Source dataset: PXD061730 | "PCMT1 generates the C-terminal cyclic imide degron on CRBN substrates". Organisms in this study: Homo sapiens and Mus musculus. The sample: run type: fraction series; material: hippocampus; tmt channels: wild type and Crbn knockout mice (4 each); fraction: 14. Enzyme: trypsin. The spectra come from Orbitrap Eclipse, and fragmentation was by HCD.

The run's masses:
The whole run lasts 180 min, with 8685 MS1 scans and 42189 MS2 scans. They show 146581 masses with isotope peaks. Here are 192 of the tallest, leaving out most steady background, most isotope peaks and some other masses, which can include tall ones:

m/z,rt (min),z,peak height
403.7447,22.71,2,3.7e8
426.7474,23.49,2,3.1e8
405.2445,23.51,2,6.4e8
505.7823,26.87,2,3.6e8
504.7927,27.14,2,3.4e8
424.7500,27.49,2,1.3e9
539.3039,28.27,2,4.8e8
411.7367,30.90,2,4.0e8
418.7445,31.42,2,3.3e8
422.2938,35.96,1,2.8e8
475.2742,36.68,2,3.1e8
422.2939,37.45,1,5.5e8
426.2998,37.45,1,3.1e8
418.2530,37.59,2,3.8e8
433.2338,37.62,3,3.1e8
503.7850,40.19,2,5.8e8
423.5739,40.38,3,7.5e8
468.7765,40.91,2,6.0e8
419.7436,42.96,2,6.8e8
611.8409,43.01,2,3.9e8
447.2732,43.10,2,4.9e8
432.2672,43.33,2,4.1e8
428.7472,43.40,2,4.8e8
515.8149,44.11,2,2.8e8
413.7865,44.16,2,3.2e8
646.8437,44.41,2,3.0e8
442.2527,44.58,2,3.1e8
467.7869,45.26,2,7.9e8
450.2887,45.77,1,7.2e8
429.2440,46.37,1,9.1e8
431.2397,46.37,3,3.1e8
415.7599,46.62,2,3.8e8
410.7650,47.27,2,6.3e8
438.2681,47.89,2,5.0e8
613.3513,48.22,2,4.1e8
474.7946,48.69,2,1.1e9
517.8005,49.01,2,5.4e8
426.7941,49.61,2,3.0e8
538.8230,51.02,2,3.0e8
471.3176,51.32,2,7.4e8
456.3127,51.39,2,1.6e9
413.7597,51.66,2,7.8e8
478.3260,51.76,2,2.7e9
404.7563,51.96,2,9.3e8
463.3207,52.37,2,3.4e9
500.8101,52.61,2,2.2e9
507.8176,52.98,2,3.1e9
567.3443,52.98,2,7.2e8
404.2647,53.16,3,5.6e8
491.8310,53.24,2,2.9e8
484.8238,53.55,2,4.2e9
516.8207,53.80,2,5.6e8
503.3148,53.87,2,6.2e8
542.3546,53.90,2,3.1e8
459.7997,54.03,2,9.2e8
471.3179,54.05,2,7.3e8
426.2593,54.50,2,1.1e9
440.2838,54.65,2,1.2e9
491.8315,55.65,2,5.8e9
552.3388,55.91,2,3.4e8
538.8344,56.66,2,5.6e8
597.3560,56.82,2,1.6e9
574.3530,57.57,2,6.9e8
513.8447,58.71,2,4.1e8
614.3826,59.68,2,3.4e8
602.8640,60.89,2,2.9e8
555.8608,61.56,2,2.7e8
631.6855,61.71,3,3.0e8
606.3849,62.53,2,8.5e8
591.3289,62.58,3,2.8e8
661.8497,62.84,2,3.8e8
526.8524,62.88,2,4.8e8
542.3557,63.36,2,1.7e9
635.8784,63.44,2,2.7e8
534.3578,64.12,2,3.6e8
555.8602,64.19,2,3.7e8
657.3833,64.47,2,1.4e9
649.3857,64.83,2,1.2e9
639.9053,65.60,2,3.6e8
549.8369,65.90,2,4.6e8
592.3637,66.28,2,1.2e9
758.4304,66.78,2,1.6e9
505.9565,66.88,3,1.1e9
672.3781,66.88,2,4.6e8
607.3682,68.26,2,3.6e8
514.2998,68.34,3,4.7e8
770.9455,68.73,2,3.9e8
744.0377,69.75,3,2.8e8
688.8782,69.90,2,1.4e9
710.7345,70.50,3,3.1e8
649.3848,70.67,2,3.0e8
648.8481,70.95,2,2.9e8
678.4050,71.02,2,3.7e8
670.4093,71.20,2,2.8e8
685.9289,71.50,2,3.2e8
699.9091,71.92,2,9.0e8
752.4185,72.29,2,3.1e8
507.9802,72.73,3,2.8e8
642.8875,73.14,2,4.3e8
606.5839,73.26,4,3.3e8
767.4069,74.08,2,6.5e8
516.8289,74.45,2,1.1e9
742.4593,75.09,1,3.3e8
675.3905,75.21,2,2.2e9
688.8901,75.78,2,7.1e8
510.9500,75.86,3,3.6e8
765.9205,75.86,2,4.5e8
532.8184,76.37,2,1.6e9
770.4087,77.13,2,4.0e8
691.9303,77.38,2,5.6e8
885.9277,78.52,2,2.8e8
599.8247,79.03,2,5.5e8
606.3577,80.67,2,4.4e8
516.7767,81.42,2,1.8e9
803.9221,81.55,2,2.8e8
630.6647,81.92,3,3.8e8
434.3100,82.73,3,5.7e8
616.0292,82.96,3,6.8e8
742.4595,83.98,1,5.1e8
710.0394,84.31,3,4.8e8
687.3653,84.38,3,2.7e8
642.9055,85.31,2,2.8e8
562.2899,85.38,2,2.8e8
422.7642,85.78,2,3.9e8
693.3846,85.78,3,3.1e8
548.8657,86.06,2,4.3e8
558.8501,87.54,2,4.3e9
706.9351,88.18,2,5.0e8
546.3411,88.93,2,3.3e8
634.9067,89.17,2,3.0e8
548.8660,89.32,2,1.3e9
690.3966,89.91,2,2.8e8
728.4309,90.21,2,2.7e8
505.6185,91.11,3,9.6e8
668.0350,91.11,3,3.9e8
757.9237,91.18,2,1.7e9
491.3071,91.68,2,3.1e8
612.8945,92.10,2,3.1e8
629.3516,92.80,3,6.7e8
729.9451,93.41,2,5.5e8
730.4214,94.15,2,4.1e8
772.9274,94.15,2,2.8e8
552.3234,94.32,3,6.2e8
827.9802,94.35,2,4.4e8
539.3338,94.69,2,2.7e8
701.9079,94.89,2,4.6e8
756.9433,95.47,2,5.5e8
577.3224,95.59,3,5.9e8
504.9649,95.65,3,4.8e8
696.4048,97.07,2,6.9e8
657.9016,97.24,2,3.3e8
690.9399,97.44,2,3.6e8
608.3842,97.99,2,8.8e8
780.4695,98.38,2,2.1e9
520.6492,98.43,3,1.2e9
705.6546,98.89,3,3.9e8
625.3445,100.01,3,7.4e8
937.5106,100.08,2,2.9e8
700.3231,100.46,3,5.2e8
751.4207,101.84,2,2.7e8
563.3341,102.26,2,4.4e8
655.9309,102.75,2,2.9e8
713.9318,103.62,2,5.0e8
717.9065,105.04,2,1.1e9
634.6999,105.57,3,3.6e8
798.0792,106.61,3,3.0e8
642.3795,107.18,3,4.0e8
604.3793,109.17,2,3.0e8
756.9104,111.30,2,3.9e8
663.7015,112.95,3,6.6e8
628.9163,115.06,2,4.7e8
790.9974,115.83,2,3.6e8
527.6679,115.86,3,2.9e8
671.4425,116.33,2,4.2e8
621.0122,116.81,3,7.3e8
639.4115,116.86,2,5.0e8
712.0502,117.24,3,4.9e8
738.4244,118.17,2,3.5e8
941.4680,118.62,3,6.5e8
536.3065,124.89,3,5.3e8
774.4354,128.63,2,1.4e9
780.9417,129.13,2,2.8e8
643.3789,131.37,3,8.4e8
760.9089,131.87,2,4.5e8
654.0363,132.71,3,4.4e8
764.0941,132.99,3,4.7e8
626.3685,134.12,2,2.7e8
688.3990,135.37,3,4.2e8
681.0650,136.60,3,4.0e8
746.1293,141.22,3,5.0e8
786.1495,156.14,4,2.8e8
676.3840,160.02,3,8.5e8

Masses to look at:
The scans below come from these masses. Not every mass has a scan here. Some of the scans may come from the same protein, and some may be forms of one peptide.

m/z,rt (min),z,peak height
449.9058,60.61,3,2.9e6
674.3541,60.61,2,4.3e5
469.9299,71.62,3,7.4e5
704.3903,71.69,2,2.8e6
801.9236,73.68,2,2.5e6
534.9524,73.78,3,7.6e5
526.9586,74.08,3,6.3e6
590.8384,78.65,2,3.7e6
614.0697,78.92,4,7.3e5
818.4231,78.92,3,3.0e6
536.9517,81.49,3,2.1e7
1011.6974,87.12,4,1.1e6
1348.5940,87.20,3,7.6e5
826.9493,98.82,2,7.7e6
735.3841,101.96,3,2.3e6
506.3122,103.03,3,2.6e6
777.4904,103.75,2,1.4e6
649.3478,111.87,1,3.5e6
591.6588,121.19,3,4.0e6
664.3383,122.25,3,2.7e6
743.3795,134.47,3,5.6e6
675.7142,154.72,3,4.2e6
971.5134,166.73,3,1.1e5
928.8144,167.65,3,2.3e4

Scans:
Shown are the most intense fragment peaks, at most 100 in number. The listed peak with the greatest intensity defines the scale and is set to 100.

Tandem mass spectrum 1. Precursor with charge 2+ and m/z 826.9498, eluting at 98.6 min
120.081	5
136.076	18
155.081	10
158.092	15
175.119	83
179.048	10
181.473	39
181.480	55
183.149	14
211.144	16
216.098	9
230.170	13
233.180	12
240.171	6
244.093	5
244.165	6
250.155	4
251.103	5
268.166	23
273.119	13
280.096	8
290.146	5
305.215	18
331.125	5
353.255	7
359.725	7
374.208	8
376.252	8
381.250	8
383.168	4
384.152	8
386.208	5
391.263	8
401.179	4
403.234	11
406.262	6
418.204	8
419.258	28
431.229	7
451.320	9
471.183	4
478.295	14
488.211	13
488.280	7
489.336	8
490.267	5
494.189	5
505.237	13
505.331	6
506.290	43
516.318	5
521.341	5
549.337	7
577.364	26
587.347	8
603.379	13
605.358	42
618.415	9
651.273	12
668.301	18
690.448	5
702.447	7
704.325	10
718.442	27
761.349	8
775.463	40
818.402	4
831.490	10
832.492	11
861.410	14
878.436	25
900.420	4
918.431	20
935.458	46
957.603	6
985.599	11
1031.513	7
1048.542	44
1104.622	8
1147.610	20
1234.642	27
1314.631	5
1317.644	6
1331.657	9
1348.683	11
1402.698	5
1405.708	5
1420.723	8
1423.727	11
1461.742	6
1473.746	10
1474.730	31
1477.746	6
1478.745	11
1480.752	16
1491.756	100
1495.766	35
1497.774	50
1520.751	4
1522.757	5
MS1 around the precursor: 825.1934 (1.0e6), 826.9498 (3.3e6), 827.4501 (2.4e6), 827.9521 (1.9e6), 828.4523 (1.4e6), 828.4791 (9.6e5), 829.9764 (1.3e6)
Peaks accounted for:
136.076 immonium Y
155.081 int GP
158.092 y1-NH3
175.119 y1
183.149 int PL-CO
211.144 int PL
216.098 int SQ
244.093 int QD
251.103 int YS
268.166 int LGP
273.119 y2-NH3
290.146 y2
305.215 cleaved tag
331.125 int SQD
374.208 int PLY
381.250 int LGPL
391.263 a1
401.179 y3-NH3
418.204 y3
419.258 b1
431.229 int GPLY
478.295 a2
488.211 y4-NH3
488.280 b2-H2O
494.189 int YSQD
505.237 y4
506.290 b2
577.364 a3
587.347 b3-H2O
605.358 b3
651.273 y5-NH3
668.301 y5
690.448 a4
704.325 int PLYSQD
718.442 b4
775.463 b5
861.410 y7-NH3
878.436 y7
918.431 y8-NH3
935.458 y8
957.603 a7
985.599 b7
1031.513 y9-NH3
1048.542 y9
1147.610 y10
1234.642 y11
1461.742 b11-NH3
Top candidate: [TMTpro]-NSVLGPLYSQDR
Posterior probability: 99%
Runners-up: none
Protein: Actin-histidine N-methyltransferase (Setd3, Q91WC0)

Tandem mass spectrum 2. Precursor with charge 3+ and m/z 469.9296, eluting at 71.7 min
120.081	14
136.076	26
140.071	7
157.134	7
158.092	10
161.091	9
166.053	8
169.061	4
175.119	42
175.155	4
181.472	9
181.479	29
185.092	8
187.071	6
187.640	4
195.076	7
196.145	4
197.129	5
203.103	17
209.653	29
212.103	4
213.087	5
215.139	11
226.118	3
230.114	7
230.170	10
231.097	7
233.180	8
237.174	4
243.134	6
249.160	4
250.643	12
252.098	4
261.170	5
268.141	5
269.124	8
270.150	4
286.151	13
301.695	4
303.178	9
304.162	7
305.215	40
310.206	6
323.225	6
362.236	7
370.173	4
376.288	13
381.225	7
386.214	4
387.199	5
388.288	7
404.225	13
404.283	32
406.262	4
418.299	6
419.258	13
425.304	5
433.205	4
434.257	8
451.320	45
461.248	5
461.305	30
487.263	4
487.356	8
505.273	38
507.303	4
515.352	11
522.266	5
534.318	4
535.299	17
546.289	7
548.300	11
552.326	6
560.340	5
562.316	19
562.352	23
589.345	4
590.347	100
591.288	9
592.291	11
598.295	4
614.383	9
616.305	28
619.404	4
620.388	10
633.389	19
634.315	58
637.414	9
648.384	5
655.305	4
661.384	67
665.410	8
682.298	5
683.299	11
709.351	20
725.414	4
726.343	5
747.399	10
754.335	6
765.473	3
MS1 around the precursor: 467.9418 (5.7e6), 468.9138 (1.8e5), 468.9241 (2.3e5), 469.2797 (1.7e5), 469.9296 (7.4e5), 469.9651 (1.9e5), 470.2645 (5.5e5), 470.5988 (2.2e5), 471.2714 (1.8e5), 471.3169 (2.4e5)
Peaks accounted for:
158.092 y1-NH3
169.061 int GE-H2O
175.119 y1
185.092 int TT-H2O
187.071 int GE
203.103 int TT
212.103 int TQ-H2O
213.087 int ET-H2O
215.139 int IE-CO
230.114 int TQ
231.097 int ET
243.134 int IE
286.151 y2-NH3
303.178 y2
305.215 cleaved tag
376.288 a1
386.214 y3-H2O
387.199 y3-NH3
404.225 y3
404.283 b1
461.305 b2
487.263 y4-H2O
505.273 y4
562.352 a3
590.347 b3
616.305 y5-H2O
633.389 a4
634.315 y5
661.384 b4
747.399 y6
Top candidate: [TMTpro]-VGEAIETTQR
Posterior probability: 99%
Runners-up: none
Protein: Ran-binding protein 10 (Ranbp10, Q6VN19)

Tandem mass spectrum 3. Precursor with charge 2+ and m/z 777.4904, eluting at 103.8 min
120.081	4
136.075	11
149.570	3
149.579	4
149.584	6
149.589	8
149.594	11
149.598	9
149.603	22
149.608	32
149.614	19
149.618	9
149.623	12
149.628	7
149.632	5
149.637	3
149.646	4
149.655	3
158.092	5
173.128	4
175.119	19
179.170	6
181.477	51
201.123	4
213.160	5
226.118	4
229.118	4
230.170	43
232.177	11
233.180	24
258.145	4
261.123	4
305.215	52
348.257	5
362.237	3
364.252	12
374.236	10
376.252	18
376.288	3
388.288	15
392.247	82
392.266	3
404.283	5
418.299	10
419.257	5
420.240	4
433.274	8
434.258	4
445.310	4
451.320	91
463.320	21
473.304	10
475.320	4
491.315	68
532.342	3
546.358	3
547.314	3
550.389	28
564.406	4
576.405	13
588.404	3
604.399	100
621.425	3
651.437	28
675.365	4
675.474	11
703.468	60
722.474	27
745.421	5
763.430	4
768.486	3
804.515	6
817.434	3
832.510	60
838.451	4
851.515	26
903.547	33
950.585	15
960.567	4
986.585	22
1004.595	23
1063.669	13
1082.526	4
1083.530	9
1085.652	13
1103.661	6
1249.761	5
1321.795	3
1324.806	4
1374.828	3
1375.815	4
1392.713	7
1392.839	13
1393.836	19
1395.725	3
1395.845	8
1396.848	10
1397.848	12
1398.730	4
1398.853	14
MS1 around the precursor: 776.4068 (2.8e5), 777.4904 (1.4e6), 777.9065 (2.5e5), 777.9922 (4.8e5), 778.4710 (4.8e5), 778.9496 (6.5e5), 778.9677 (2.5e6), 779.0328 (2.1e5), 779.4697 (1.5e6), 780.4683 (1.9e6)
Peaks accounted for:
173.128 int TV-CO
201.123 int TV
213.160 int VL
229.118 int VE
305.215 cleaved tag
364.252 a1
392.247 b1
451.320 y1
463.320 a2
473.304 b2-H2O
491.315 b2
532.342 y7²⁺
550.389 y2
576.405 a3
604.399 b3
651.437 y3
675.474 a4
703.468 b4
722.474 y4
768.486 p-H2O²⁺
804.515 a5
832.510 b5
851.515 y5
903.547 b6
950.585 y6
986.585 b7-H2O
1004.595 b7
1063.669 y7
1085.652 b8-H2O
1103.661 b8
Top candidate: [TMTpro]-SVLVEATVK[TMTpro]
Posterior probability: 99%
Runners-up: none
Protein: SH3 domain-binding protein 5 (Sh3bp5, Q9Z131)

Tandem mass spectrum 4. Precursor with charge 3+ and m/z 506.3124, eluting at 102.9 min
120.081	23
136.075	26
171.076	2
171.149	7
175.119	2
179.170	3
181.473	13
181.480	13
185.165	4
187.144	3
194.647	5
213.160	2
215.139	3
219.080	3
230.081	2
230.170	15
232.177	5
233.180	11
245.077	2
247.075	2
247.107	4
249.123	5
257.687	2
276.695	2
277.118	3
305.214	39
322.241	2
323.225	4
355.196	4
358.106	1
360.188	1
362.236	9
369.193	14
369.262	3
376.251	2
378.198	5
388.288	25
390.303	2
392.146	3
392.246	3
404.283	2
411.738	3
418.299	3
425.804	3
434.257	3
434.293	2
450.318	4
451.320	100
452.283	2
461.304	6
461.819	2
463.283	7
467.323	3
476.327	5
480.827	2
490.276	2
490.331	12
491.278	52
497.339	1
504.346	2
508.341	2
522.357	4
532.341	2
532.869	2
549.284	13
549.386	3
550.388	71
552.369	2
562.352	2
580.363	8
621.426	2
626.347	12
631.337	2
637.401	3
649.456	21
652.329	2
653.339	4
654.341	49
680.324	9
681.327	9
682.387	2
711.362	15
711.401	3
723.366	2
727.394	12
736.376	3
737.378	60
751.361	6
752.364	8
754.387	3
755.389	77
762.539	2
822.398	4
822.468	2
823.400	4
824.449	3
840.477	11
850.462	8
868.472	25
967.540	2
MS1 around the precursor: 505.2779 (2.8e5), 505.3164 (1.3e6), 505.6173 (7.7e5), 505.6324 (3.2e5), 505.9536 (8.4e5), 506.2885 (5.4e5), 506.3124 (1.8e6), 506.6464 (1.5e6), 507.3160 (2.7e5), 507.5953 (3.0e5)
Peaks accounted for:
136.075 immonium Y
185.165 int LV-CO
187.144 int TL-CO
213.160 int LV
215.139 int TL
305.214 cleaved tag
362.236 b1
434.293 y1-NH3
451.320 y1
463.283 a2
491.278 b2
550.388 y2
626.347 a3
649.456 y3
654.341 b3
727.394 a4
737.378 b4-H2O
755.389 b4
762.539 y4
840.477 a5
850.462 b5-H2O
868.472 b5
967.540 b6
Top candidate: [TMTpro]-GEYTLVVK[TMTpro]
Posterior probability: 99%
Runners-up: none
Protein: Filamin-A (Flna, Q8BTM8)

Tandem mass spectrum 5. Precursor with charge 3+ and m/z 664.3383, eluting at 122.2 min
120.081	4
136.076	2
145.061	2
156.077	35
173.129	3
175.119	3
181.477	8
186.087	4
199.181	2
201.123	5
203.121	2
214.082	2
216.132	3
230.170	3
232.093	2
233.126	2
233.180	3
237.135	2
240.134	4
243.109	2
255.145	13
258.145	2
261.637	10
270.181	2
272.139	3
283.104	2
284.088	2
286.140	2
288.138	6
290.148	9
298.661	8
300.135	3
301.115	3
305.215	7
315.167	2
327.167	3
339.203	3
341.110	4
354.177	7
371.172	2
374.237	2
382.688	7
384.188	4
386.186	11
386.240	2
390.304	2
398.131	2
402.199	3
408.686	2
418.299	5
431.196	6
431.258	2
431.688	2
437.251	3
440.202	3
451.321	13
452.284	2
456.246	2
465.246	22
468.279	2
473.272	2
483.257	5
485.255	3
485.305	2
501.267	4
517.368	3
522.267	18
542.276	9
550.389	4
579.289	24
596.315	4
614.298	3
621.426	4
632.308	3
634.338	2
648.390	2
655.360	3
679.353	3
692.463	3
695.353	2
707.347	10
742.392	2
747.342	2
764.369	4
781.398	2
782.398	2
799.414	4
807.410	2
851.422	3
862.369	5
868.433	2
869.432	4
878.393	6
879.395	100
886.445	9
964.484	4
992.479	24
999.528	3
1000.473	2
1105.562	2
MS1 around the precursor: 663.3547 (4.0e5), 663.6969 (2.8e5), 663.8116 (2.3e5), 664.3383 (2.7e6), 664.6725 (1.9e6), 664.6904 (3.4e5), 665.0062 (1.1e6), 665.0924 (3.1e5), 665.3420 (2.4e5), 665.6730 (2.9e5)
Peaks accounted for:
145.061 int SG
156.077 y1
173.129 int LS-CO
186.087 int GQ
201.123 int LS
214.082 int SGS-H2O
232.093 int SGS
237.135 y2-H2O
240.134 int LSG-H2O
243.109 int GGQ
255.145 y2
258.145 int LSG
270.181 int LGV
286.140 int GDL
288.138 int GVM
301.115 int QGD
305.215 cleaved tag
315.167 int GSLG
386.186 y3
437.251 a1
465.246 b1
485.255 y4
522.267 b2
542.276 y5
579.289 b3
655.360 y6
679.353 a4
707.347 b4
742.392 y7
747.342 b5-NH3
764.369 b5
781.398 y8-H2O
799.414 y8
862.369 b6-NH3
868.433 y9-H2O
879.395 b6
886.445 y9
964.484 a7
992.479 b7
999.528 y10
1105.562 b8
Top candidate: [TMTpro]-C[Carbamidomethyl]GGQGDLLSGSLGVMVH
Posterior probability: 99%
Runners-up: none
Protein: ATP-dependent (S)-NAD(P)H-hydrate dehydratase (Naxd, Q9CZ42)

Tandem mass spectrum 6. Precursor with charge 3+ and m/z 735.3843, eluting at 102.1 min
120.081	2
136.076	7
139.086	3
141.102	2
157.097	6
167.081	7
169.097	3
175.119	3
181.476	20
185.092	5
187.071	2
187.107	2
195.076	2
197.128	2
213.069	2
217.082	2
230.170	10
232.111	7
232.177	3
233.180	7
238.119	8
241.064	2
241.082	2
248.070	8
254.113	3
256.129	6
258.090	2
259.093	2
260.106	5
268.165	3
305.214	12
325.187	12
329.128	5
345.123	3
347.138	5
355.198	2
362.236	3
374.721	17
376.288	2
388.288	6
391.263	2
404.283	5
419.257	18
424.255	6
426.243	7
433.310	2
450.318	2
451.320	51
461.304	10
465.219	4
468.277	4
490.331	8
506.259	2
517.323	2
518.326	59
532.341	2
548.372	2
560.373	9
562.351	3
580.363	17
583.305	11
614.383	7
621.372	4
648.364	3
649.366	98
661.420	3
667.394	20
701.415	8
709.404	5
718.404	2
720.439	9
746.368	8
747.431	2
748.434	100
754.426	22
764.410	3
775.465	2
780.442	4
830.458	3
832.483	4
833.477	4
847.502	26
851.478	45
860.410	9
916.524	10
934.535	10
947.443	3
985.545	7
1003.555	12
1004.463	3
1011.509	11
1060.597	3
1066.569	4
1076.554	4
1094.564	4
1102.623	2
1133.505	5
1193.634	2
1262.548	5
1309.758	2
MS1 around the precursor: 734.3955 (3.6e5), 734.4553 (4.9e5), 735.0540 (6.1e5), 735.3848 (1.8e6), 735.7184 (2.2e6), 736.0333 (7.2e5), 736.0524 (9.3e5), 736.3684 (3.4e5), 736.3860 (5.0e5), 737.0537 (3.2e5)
Peaks accounted for:
157.097 int PS-CO
167.081 int PS-H2O
169.097 int VS-H2O
185.092 int PS
187.107 int VS
217.082 int SE
232.111 int C[Carbamidomethyl]V-CO
248.070 int SC[Carbamidomethyl]
258.090 int C[Carbamidomethyl]P
260.106 int C[Carbamidomethyl]V
305.214 cleaved tag
329.128 int VSC[Carbamidomethyl]-H2O
345.123 int C[Carbamidomethyl]PS
347.138 int VSC[Carbamidomethyl]
391.263 a1
419.257 b1
426.243 y5²⁺
433.310 y1-H2O
451.320 y1
490.331 a2
506.259 y6²⁺
518.326 b2
562.351 y2-H2O
580.363 y2
621.372 a3
649.366 b3
667.394 y3
720.439 a4
748.434 b4
754.426 y4
833.477 y5-H2O
847.502 b5
851.478 y5
916.524 b6-H2O
934.535 b6
1011.509 y6
1066.569 a7
1076.554 b7-H2O
1094.564 b7
1193.634 b8
Top candidate: [TMTpro]-NVMVVSC[Carbamidomethyl]VC[Carbamidomethyl]PSSEK[TMTpro]
Posterior probability: 99%
Runners-up: none
Protein: Serine/threonine-protein phosphatase 4 regulatory subunit 2 (Ppp4r2, Q0VGB7)

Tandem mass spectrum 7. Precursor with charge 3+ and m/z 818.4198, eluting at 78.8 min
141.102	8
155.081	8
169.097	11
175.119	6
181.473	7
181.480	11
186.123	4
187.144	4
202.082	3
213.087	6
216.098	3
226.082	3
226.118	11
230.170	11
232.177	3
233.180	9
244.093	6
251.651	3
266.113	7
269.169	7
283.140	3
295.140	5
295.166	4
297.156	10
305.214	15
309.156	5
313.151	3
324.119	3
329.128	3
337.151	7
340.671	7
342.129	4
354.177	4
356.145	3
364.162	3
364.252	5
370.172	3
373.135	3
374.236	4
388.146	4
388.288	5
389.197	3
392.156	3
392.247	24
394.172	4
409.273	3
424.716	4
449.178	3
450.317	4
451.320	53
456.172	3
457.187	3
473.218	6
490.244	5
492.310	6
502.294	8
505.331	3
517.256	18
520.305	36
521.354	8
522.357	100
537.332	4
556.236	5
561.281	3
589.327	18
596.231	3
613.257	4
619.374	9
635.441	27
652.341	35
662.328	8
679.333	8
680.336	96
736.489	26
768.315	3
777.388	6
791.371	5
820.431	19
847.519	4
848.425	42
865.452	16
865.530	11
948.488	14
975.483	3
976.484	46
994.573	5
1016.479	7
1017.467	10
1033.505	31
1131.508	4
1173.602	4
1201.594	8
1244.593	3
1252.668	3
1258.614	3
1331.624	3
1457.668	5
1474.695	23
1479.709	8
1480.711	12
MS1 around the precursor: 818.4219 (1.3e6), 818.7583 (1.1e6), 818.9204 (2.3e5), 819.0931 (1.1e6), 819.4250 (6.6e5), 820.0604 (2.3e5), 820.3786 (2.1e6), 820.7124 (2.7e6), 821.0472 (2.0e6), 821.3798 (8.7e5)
Peaks accounted for:
141.102 int PA-CO
155.081 int GP
169.097 int PA
202.082 int SN
216.098 int AGS
226.082 int NE-H2O
226.118 int GPA
244.093 int NE
283.140 int QGP
297.156 int PAQ
305.214 cleaved tag
313.151 int PAGS
329.128 int C[Carbamidomethyl]PA
354.177 int PAQG
364.252 a1
373.135 int NEE
388.146 int GSNE
392.247 b1
451.320 y1
457.187 int QC[Carbamidomethyl]PA
492.310 a2
502.294 b2-H2O
505.331 y2-NH3
520.305 b2
522.357 y2
556.236 int PAGSNE
589.327 y8-H2O²⁺
635.441 y3
652.341 a3
662.328 b3-H2O
680.336 b3
736.489 y4
777.388 b4
820.431 a5
847.519 y5-H2O
848.425 b5
865.530 y5
948.488 a6
976.484 b6
994.573 y6
1016.479 b7-NH3
1033.505 b7
1173.602 a9
1201.594 b9
1252.668 y9
1258.614 b10
Top candidate: [TMTpro]-SQC[Carbamidomethyl]PAQGPAGSNEETIAK[TMTpro]
Posterior probability: 90%
Runners-up: none
Protein: NAC-alpha domain-containing protein 1 (Nacad, Q5SWP3)

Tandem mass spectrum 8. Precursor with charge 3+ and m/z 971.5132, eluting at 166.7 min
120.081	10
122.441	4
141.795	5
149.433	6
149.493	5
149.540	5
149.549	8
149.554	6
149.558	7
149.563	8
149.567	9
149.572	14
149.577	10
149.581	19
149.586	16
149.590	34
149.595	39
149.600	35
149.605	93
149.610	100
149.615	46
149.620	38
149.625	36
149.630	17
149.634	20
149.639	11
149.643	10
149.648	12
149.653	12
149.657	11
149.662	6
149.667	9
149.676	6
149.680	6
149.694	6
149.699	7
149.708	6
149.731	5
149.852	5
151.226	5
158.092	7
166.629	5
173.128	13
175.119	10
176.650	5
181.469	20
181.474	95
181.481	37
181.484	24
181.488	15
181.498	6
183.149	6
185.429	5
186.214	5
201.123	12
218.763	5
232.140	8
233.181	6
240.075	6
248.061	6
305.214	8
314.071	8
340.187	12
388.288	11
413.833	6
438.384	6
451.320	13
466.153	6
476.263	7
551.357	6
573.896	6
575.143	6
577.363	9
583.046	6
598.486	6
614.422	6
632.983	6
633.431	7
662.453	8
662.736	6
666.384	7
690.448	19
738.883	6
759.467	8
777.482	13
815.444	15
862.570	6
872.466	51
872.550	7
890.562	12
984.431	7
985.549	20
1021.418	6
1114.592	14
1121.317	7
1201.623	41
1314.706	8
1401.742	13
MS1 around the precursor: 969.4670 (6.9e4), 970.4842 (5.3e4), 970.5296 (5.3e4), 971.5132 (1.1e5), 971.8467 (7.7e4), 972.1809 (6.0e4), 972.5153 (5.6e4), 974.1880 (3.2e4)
Peaks accounted for:
120.081 immonium F
158.092 y1-NH3
175.119 y1
232.140 y2
305.214 cleaved tag
476.263 y4
577.363 b3
662.453 a4
690.448 b4
759.467 b5-H2O
777.482 b5
815.444 y7
862.570 a6
872.466 y8
872.550 b6-H2O
890.562 b6
985.549 y9
1114.592 y10
1201.623 y11
1314.706 y12
1401.742 y13
Top candidate: K[TMTpro]GSLSIEDTFESISELGPLELMGR
Posterior probability: 80%
Runners-up: [TMTpro]-KGSLSIEDTFESISELGPLELMGR (prob. 20%)
The fragments leave the site open.
Protein: Synaptotagmin-12 (Syt12, Q920N7)

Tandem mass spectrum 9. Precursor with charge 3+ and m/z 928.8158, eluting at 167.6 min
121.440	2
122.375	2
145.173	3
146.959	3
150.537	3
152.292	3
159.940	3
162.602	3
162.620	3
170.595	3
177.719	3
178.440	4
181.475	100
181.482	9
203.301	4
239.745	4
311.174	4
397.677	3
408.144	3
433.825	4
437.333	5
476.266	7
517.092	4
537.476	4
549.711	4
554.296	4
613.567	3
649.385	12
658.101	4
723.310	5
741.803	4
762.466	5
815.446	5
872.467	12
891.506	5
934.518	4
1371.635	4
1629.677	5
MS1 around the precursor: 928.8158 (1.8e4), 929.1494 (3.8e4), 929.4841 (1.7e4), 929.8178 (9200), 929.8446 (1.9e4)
Peaks accounted for:
476.266 y4
649.385 b4
762.466 b5
815.446 y7
872.467 y8
891.506 b6
Top candidate: [TMTpro]-GSLSIEDTFESISELGPLELMGR
Posterior probability: 90%
Runners-up: none
Protein: Synaptotagmin-12 (Syt12, Q920N7)

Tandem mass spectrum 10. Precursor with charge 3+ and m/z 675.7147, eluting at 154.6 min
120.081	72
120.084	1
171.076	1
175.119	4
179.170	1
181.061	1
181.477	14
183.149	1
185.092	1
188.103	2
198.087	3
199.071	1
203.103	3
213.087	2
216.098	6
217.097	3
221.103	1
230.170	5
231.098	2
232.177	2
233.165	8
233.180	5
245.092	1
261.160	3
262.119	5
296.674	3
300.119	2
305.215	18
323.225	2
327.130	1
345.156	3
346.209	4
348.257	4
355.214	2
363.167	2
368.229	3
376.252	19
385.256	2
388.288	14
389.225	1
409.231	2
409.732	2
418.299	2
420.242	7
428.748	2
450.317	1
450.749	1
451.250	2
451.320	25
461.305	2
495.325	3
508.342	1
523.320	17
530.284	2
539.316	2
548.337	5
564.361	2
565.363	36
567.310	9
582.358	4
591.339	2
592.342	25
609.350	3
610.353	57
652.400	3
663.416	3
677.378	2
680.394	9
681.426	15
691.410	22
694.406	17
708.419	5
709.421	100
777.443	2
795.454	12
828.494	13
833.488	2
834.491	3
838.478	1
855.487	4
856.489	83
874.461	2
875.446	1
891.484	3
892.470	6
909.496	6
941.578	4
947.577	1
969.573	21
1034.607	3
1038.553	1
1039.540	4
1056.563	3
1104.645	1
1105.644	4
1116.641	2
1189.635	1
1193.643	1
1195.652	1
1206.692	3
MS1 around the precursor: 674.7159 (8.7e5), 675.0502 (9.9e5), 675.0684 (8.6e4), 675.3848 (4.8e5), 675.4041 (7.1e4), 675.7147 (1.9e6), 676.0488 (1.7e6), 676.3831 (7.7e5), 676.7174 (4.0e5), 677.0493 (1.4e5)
Peaks accounted for:
120.081 immonium F
188.103 int NT-CO
198.087 int NT-H2O
203.103 int TE-CO
213.087 int TE-H2O
216.098 int NT
231.098 int TE
233.165 int FL-CO
261.160 int FL
262.119 int FN
305.215 cleaved tag
345.156 int FNT-H2O
348.257 a1
363.167 int FNT
376.252 b1
389.225 y4-H2O²⁺
451.320 y1
495.325 a2
523.320 b2
548.337 y2-NH3
565.363 y2
582.358 a3
592.342 b3-H2O
610.353 b3
677.378 y3-NH3
681.426 a4
691.410 b4-H2O
694.406 y3
709.421 b4
777.443 y4-H2O
795.454 y4
828.494 a5
838.478 b5-H2O
856.489 b5
891.484 y5-H2O
892.470 y5-NH3
909.496 y5
941.578 a6
969.573 b6
1038.553 y6-H2O
1039.540 y6-NH3
1056.563 y6
1116.641 b7
Top candidate: [TMTpro]-AFSVFLFNTENK[TMTpro]
Posterior probability: 99%
Runners-up: none
Protein: Isopentenyl-diphosphate Delta-isomerase 1 (Idi1, P58044)
Probable second peptide in the scan: [TMTpro]-DFIHTASISFLTPLR/3 at m/z 674.72, with y1 175.119, y3 385.256, b2 567.310, b3 680.394, y7 833.488, y10 1104.645

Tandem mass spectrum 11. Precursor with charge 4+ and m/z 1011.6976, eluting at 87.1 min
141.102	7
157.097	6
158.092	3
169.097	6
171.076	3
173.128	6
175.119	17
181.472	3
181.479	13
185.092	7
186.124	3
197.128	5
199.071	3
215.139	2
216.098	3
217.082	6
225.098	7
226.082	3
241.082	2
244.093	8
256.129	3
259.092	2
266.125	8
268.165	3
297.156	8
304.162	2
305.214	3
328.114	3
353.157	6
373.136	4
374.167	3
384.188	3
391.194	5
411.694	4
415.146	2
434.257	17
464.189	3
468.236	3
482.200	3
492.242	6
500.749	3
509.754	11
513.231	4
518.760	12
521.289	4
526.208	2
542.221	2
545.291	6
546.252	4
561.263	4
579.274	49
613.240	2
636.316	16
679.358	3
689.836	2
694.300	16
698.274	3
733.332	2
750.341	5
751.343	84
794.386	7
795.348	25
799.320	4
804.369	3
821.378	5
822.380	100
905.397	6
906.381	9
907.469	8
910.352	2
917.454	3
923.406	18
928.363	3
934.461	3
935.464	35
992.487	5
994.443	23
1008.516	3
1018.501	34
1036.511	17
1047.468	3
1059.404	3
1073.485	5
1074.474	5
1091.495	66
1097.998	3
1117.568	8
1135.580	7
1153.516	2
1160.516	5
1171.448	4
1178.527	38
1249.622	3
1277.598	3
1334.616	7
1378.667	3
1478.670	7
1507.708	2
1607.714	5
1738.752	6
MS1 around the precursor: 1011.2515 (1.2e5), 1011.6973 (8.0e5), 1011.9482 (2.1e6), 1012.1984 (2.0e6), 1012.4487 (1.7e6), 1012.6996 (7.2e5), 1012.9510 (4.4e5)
Peaks accounted for:
141.102 int PA-CO
157.097 int GV
158.092 y1-NH3
169.097 int PA
175.119 y1
185.092 int SP
197.128 int LT-H2O
199.071 int SE-H2O
215.139 int LT
216.098 int NE-CO
217.082 int SE
225.098 int SH
226.082 int NE-H2O
241.082 int EE-H2O
244.093 int NE
256.129 int SPA
259.092 int EE
266.125 int HQ
297.156 int PAQ
304.162 y2
305.214 cleaved tag
353.157 int SHQ
373.136 int NEE
374.167 y3-NH3
384.188 int SPAQ
391.194 y3
434.257 b1
482.200 int ESHQ
492.242 y4
513.231 int PAQTD
521.289 b2
526.208 int HQME
546.252 y10²⁺
561.263 y5-H2O
579.274 y5
636.316 b3
694.300 y6
733.332 b4-H2O
751.343 b4
794.386 a5
795.348 y7
822.380 b5
905.397 y8-H2O
906.381 y8-NH3
907.469 a6
917.454 b6-H2O
923.406 y8
935.464 b6
994.443 y9
1008.516 a7
1018.501 b7-H2O
1036.511 b7
1073.485 y10-H2O
1074.474 y10-NH3
1091.495 y10
1117.568 b8-H2O
1135.580 b8
1153.516 b18²⁺
1160.516 y11-H2O
1178.527 y11
1249.622 b9
1277.598 y12
1334.616 y13
1378.667 b10
1478.670 y15
1507.708 b11
1607.714 y16
1738.752 y17
Top candidate: [TMTpro]-ESDDALTVNEETSEESHQMEGSGVSPAQTDSTSER
Posterior probability: 99%
Runners-up: none
Protein: Serine/threonine-protein phosphatase 4 regulatory subunit 2 (Ppp4r2, Q0VGB7)

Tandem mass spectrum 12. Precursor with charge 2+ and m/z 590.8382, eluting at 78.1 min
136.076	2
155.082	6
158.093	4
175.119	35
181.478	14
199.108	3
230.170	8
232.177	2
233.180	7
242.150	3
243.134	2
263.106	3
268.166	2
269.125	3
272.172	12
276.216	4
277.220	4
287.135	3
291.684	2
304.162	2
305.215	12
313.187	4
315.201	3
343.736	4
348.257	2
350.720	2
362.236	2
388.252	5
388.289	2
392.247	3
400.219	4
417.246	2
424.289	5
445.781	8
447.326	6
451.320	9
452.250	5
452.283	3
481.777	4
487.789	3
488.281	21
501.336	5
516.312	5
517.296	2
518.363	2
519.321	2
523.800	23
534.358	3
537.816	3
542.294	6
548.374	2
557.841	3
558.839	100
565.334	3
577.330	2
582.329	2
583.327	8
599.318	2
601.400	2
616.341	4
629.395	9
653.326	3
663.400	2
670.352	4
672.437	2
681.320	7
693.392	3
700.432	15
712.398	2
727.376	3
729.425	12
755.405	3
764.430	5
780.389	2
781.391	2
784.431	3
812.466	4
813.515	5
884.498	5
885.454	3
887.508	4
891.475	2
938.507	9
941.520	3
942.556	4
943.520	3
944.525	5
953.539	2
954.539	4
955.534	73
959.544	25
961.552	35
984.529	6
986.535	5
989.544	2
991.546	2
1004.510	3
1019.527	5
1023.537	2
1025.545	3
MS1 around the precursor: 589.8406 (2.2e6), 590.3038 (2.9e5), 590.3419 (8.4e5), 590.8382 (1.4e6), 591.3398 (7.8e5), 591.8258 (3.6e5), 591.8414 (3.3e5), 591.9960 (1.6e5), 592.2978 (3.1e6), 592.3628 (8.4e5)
Peaks accounted for:
158.093 y1-NH3
175.119 y1
287.135 y2-NH3
304.162 y2
305.215 cleaved tag
400.219 y3-NH3
417.246 y3
452.250 b1
488.281 y4
501.336 b2-CH4SO
558.839 p-CH4SO²⁺
565.334 b2
582.329 p-NH3²⁺
599.318 y5-NH3
616.341 y5
629.395 b3-CH4SO
693.392 b3
700.432 b4-CH4SO
712.398 y6-NH3
729.425 y6
764.430 b4
813.515 b5-CH4SO
942.556 b6-CH4SO
Top candidate: [TMTpro]-M[Oxidation]LQAIER
Posterior probability: 65%
Runners-up: [TMTpro]-M[Oxidation]LQALER (prob. 30%)
These differ only by I and L, which have the same mass.
Protein: Coatomer subunit gamma-1 (COPG1, Q9Y678, Homo sapiens) (or a close relative)

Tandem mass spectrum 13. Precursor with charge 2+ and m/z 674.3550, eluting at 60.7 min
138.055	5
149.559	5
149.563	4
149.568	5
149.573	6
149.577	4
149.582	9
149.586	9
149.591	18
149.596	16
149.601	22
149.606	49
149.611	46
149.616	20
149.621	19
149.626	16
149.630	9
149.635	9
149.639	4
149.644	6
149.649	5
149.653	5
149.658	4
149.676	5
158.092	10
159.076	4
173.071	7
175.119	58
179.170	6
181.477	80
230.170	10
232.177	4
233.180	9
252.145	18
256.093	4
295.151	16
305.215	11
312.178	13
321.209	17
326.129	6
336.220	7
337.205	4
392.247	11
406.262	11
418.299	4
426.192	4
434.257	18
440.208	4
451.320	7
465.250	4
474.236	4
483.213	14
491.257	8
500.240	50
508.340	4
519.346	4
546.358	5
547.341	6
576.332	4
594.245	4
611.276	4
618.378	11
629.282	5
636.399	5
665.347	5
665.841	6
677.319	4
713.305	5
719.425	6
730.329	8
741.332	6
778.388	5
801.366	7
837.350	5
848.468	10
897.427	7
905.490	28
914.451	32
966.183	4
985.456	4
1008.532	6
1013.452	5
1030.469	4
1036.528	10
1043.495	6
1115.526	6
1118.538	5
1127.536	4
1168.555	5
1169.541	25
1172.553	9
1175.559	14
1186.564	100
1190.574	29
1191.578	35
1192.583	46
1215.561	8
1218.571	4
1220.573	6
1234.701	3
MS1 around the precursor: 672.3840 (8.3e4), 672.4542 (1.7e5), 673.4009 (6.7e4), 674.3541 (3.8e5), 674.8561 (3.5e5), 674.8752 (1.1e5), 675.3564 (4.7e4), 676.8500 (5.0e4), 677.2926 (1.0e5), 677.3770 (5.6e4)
Peaks accounted for:
158.092 y1-NH3
175.119 y1
295.151 y2-NH3
305.215 cleaved tag
312.178 y2
326.129 int GMH
406.262 a1
426.192 y3-NH3
434.257 b1
483.213 y4-NH3
500.240 y4
519.346 a2
547.341 b2
611.276 y5-H2O
618.378 b3
629.282 y5
665.347 p-H2O²⁺
665.841 p-NH3²⁺
713.305 y6-NH3
719.425 b4
730.329 y6
801.366 y7
848.468 b5
897.427 y8-NH3
905.490 b6
914.451 y8
1008.532 a7
1036.528 b7
Top candidate: [TMTpro]-ELATEGMHR
Posterior probability: 99%
Runners-up: none
Protein: Leucine--tRNA ligase, cytoplasmic (Lars1, Q8BMJ2)

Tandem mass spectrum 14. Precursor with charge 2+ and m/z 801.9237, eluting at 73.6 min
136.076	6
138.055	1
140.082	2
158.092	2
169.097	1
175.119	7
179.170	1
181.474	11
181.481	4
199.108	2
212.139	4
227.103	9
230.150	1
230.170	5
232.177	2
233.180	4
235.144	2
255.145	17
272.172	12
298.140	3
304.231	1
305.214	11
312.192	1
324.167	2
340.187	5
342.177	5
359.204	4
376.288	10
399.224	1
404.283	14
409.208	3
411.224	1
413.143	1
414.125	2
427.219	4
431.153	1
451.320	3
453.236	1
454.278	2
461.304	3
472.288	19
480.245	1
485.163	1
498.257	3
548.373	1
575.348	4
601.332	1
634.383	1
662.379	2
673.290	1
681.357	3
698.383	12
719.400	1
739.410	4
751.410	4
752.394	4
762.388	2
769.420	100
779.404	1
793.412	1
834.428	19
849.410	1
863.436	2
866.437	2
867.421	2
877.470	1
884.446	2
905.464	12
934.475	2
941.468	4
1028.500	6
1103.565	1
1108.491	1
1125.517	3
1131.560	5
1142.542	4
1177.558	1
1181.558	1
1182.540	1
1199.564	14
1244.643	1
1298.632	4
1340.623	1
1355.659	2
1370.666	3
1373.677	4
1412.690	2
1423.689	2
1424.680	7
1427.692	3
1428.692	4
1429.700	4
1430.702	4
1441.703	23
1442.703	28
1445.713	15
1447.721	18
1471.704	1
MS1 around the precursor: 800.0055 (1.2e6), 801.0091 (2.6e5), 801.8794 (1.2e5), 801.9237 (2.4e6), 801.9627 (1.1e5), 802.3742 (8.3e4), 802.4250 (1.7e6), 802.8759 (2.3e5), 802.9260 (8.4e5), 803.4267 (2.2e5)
Peaks accounted for:
158.092 y1-NH3
169.097 int AP
175.119 y1
199.108 int PE-CO
227.103 int PE
255.145 y2-NH3
272.172 y2
298.140 int APE
305.214 cleaved tag
340.187 int PEL
342.177 y3-NH3
359.204 y3
376.288 a1
404.283 b1
411.224 int APEL
427.219 int PELS
454.278 y4-H2O
461.304 b2
472.288 y4
575.348 b3
601.332 y5
634.383 a4
662.379 b4
681.357 y6-NH3
698.383 y6
719.400 b5
751.410 y7-H2O
752.394 y7-NH3
769.420 y7
793.412 p-NH3²⁺
834.428 b6
866.437 y8-H2O
867.421 y8-NH3
877.470 a7
884.446 y8
905.464 b7
941.468 y9
1028.500 y10
1103.565 a9
1125.517 y11-NH3
1131.560 b9
1142.542 y11
1181.558 y12-H2O
1182.540 y12-NH3
1199.564 y12
1244.643 b10
Top candidate: [TMTpro]-VGNSGDAPELSPR
Posterior probability: 99%
Runners-up: none
Protein: Leucine zipper protein 1 (Luzp1, Q8R4U7)

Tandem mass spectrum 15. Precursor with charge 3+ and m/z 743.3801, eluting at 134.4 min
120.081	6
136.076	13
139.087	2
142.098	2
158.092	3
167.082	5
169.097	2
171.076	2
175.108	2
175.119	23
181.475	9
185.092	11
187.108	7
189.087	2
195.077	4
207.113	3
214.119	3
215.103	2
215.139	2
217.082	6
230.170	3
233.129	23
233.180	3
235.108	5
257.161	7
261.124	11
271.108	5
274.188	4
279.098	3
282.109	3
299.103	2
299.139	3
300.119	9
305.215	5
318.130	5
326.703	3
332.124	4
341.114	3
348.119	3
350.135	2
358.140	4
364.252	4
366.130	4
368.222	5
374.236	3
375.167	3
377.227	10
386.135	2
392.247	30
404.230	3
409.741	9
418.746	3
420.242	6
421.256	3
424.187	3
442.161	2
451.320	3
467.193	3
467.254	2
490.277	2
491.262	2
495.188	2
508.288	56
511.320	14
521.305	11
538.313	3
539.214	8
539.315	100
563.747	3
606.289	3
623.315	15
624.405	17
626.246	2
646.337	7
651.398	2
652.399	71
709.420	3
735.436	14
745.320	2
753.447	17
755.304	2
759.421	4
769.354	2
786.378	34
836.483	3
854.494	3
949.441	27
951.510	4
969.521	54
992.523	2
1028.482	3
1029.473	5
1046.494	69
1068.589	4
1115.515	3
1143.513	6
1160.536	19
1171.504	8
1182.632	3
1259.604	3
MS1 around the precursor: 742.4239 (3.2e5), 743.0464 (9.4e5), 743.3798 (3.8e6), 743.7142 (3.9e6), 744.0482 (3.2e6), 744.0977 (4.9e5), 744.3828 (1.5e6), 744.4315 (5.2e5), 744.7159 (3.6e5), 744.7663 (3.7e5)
Peaks accounted for:
120.081 immonium F
136.076 immonium Y
158.092 y1-NH3
175.119 y1
187.108 int DV-CO
189.087 int TD-CO
207.113 int SF-CO
214.119 int VN
215.103 int DV
215.139 int IT
217.082 int TD
233.129 int PY-CO
235.108 int SF
257.161 y2-NH3
261.124 int PY
274.188 y2
279.098 int YD
300.119 int TTD-H2O
305.215 cleaved tag
318.130 int TTD
332.124 int DSF-H2O
348.119 int YDS-H2O
350.135 int DSF
364.252 a1
366.130 int YDS
375.167 int NPY
392.247 b1
404.230 y3-NH3
421.256 y3
424.187 int PYY
442.161 int YYD
490.277 y4-H2O
491.262 y4-NH3
508.288 y4
511.320 a2
521.305 b2-H2O
539.214 int PYYD
539.315 b2
606.289 y5-NH3
623.315 y5
624.405 a3
626.246 int PYYDS
652.399 b3
735.436 b4-H2O
753.447 b4
769.354 y6-NH3
786.378 y6
836.483 b5-H2O
854.494 b5
949.441 y7
951.510 b6-H2O
969.521 b6
1028.482 y8-H2O
1029.473 y8-NH3
1046.494 y8
1068.589 b7
1143.513 y9-NH3
1160.536 y9
1182.632 b8
1259.604 y10
Top candidate: [TMTpro]-SFITTDVNPYYDSFVR
Posterior probability: 99%
Runners-up: none
Protein: Leucine--tRNA ligase, cytoplasmic (Lars1, Q8BMJ2)

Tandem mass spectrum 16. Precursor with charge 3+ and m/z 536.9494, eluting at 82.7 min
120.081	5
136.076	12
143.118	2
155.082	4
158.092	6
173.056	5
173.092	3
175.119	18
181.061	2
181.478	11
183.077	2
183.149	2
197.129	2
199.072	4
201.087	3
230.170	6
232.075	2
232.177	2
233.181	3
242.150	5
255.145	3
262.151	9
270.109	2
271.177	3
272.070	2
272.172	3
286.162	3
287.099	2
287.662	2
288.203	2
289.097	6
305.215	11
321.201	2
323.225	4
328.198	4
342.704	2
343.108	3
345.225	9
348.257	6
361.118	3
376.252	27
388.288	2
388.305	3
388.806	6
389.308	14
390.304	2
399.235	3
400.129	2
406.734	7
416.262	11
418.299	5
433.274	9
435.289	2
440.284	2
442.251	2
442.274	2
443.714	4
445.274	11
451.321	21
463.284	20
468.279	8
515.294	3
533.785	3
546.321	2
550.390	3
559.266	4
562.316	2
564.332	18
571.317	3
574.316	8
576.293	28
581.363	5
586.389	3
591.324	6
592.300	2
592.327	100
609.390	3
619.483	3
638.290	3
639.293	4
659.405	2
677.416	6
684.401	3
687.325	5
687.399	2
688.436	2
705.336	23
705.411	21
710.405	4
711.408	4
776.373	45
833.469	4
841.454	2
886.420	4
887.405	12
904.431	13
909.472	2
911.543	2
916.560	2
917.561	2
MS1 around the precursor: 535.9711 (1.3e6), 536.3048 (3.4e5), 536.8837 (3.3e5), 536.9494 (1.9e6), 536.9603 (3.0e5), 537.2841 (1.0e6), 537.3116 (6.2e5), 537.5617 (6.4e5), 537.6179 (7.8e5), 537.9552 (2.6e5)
Peaks accounted for:
158.092 y1-NH3
173.092 int AE-CO
175.119 y1
183.077 int AE-H2O
201.087 int AE
232.075 int C[Carbamidomethyl]A
242.150 int LQ
271.177 y2-NH3
288.203 y2
289.097 int C[Carbamidomethyl]AG
305.215 cleaved tag
328.198 y3-NH3
343.108 int AEC[Carbamidomethyl]-H2O
345.225 y3
348.257 a1
361.118 int AEC[Carbamidomethyl]
376.252 b1
399.235 y4-NH3
416.262 y4
435.289 a2
443.714 y8-H2O²⁺
445.274 b2-H2O
463.284 b2
559.266 y5-NH3
564.332 a3
574.316 b3-H2O
576.293 y5
592.327 b3
677.416 a4
687.325 y6-H2O
687.399 b4-H2O
705.336 y6
705.411 b4
776.373 y7
833.469 b5
886.420 y8-H2O
887.405 y8-NH3
904.431 y8
Top candidate: [TMTpro]-ASELQAEC[Carbamidomethyl]AGLR
Posterior probability: 99%
Runners-up: none
Protein: Fibrinogen C domain-containing protein 1 (Fibcd1, A2AV25)

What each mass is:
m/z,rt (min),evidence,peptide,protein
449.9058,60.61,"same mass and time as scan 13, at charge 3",[TMTpro]-ELATEGMHR,Lars1
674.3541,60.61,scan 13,[TMTpro]-ELATEGMHR,Lars1
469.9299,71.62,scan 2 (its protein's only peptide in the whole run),[TMTpro]-VGEAIETTQR,Ranbp10 (rests on one peptide)
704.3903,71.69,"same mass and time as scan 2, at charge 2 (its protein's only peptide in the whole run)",[TMTpro]-VGEAIETTQR,Ranbp10 (rests on one peptide)
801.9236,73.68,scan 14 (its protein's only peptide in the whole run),[TMTpro]-VGNSGDAPELSPR,Luzp1 (rests on one peptide)
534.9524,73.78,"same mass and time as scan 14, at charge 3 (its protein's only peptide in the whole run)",[TMTpro]-VGNSGDAPELSPR,Luzp1 (rests on one peptide)
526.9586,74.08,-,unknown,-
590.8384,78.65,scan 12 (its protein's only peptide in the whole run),[TMTpro]-M[Oxidation]LQAIER (I or L uncertain),COPG1 (or a close relative) (rests on one peptide)
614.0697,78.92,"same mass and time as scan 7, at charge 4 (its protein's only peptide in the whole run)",[TMTpro]-SQC[Carbamidomethyl]PAQGPAGSNEETIAK[TMTpro],Nacad (rests on one peptide)
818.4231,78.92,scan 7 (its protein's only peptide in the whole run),[TMTpro]-SQC[Carbamidomethyl]PAQGPAGSNEETIAK[TMTpro],Nacad (rests on one peptide)
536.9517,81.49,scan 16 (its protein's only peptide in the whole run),[TMTpro]-ASELQAEC[Carbamidomethyl]AGLR,Fibcd1 (rests on one peptide)
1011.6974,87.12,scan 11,[TMTpro]-ESDDALTVNEETSEESHQMEGSGVSPAQTDSTSER,Ppp4r2
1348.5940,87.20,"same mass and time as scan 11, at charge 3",[TMTpro]-ESDDALTVNEETSEESHQMEGSGVSPAQTDSTSER,Ppp4r2
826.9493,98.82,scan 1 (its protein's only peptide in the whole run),[TMTpro]-NSVLGPLYSQDR,Setd3 (rests on one peptide)
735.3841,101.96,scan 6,[TMTpro]-NVMVVSC[Carbamidomethyl]VC[Carbamidomethyl]PSSEK[TMTpro],Ppp4r2
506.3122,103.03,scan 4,[TMTpro]-GEYTLVVK[TMTpro],Flna
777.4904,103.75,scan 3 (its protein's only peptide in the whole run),[TMTpro]-SVLVEATVK[TMTpro],Sh3bp5 (rests on one peptide)
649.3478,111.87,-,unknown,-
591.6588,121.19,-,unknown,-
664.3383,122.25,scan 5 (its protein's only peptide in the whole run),[TMTpro]-C[Carbamidomethyl]GGQGDLLSGSLGVMVH,Naxd (rests on one peptide)
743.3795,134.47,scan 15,[TMTpro]-SFITTDVNPYYDSFVR,Lars1
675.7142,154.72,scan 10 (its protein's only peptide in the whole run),[TMTpro]-AFSVFLFNTENK[TMTpro],Idi1 (rests on one peptide)
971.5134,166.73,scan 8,K[TMTpro]GSLSIEDTFESISELGPLELMGR (site uncertain),Syt12
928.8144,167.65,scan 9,[TMTpro]-GSLSIEDTFESISELGPLELMGR,Syt12

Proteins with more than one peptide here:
- Scans 6 and 11: 2 peptides of Serine/threonine-protein phosphatase 4 regulatory subunit 2 (Ppp4r2, Q0VGB7). These scans cover residues 128-141 and 330-364 of its 417 residues.
- Scans 8 and 9: 2 peptides of Synaptotagmin-12 (Syt12, Q920N7). These scans cover residues 95-118 of its 421 residues.
- Scans 13 and 15: 2 peptides of Leucine--tRNA ligase, cytoplasmic (Lars1, Q8BMJ2). These scans cover residues 206-221 and 839-847 of its 1178 residues.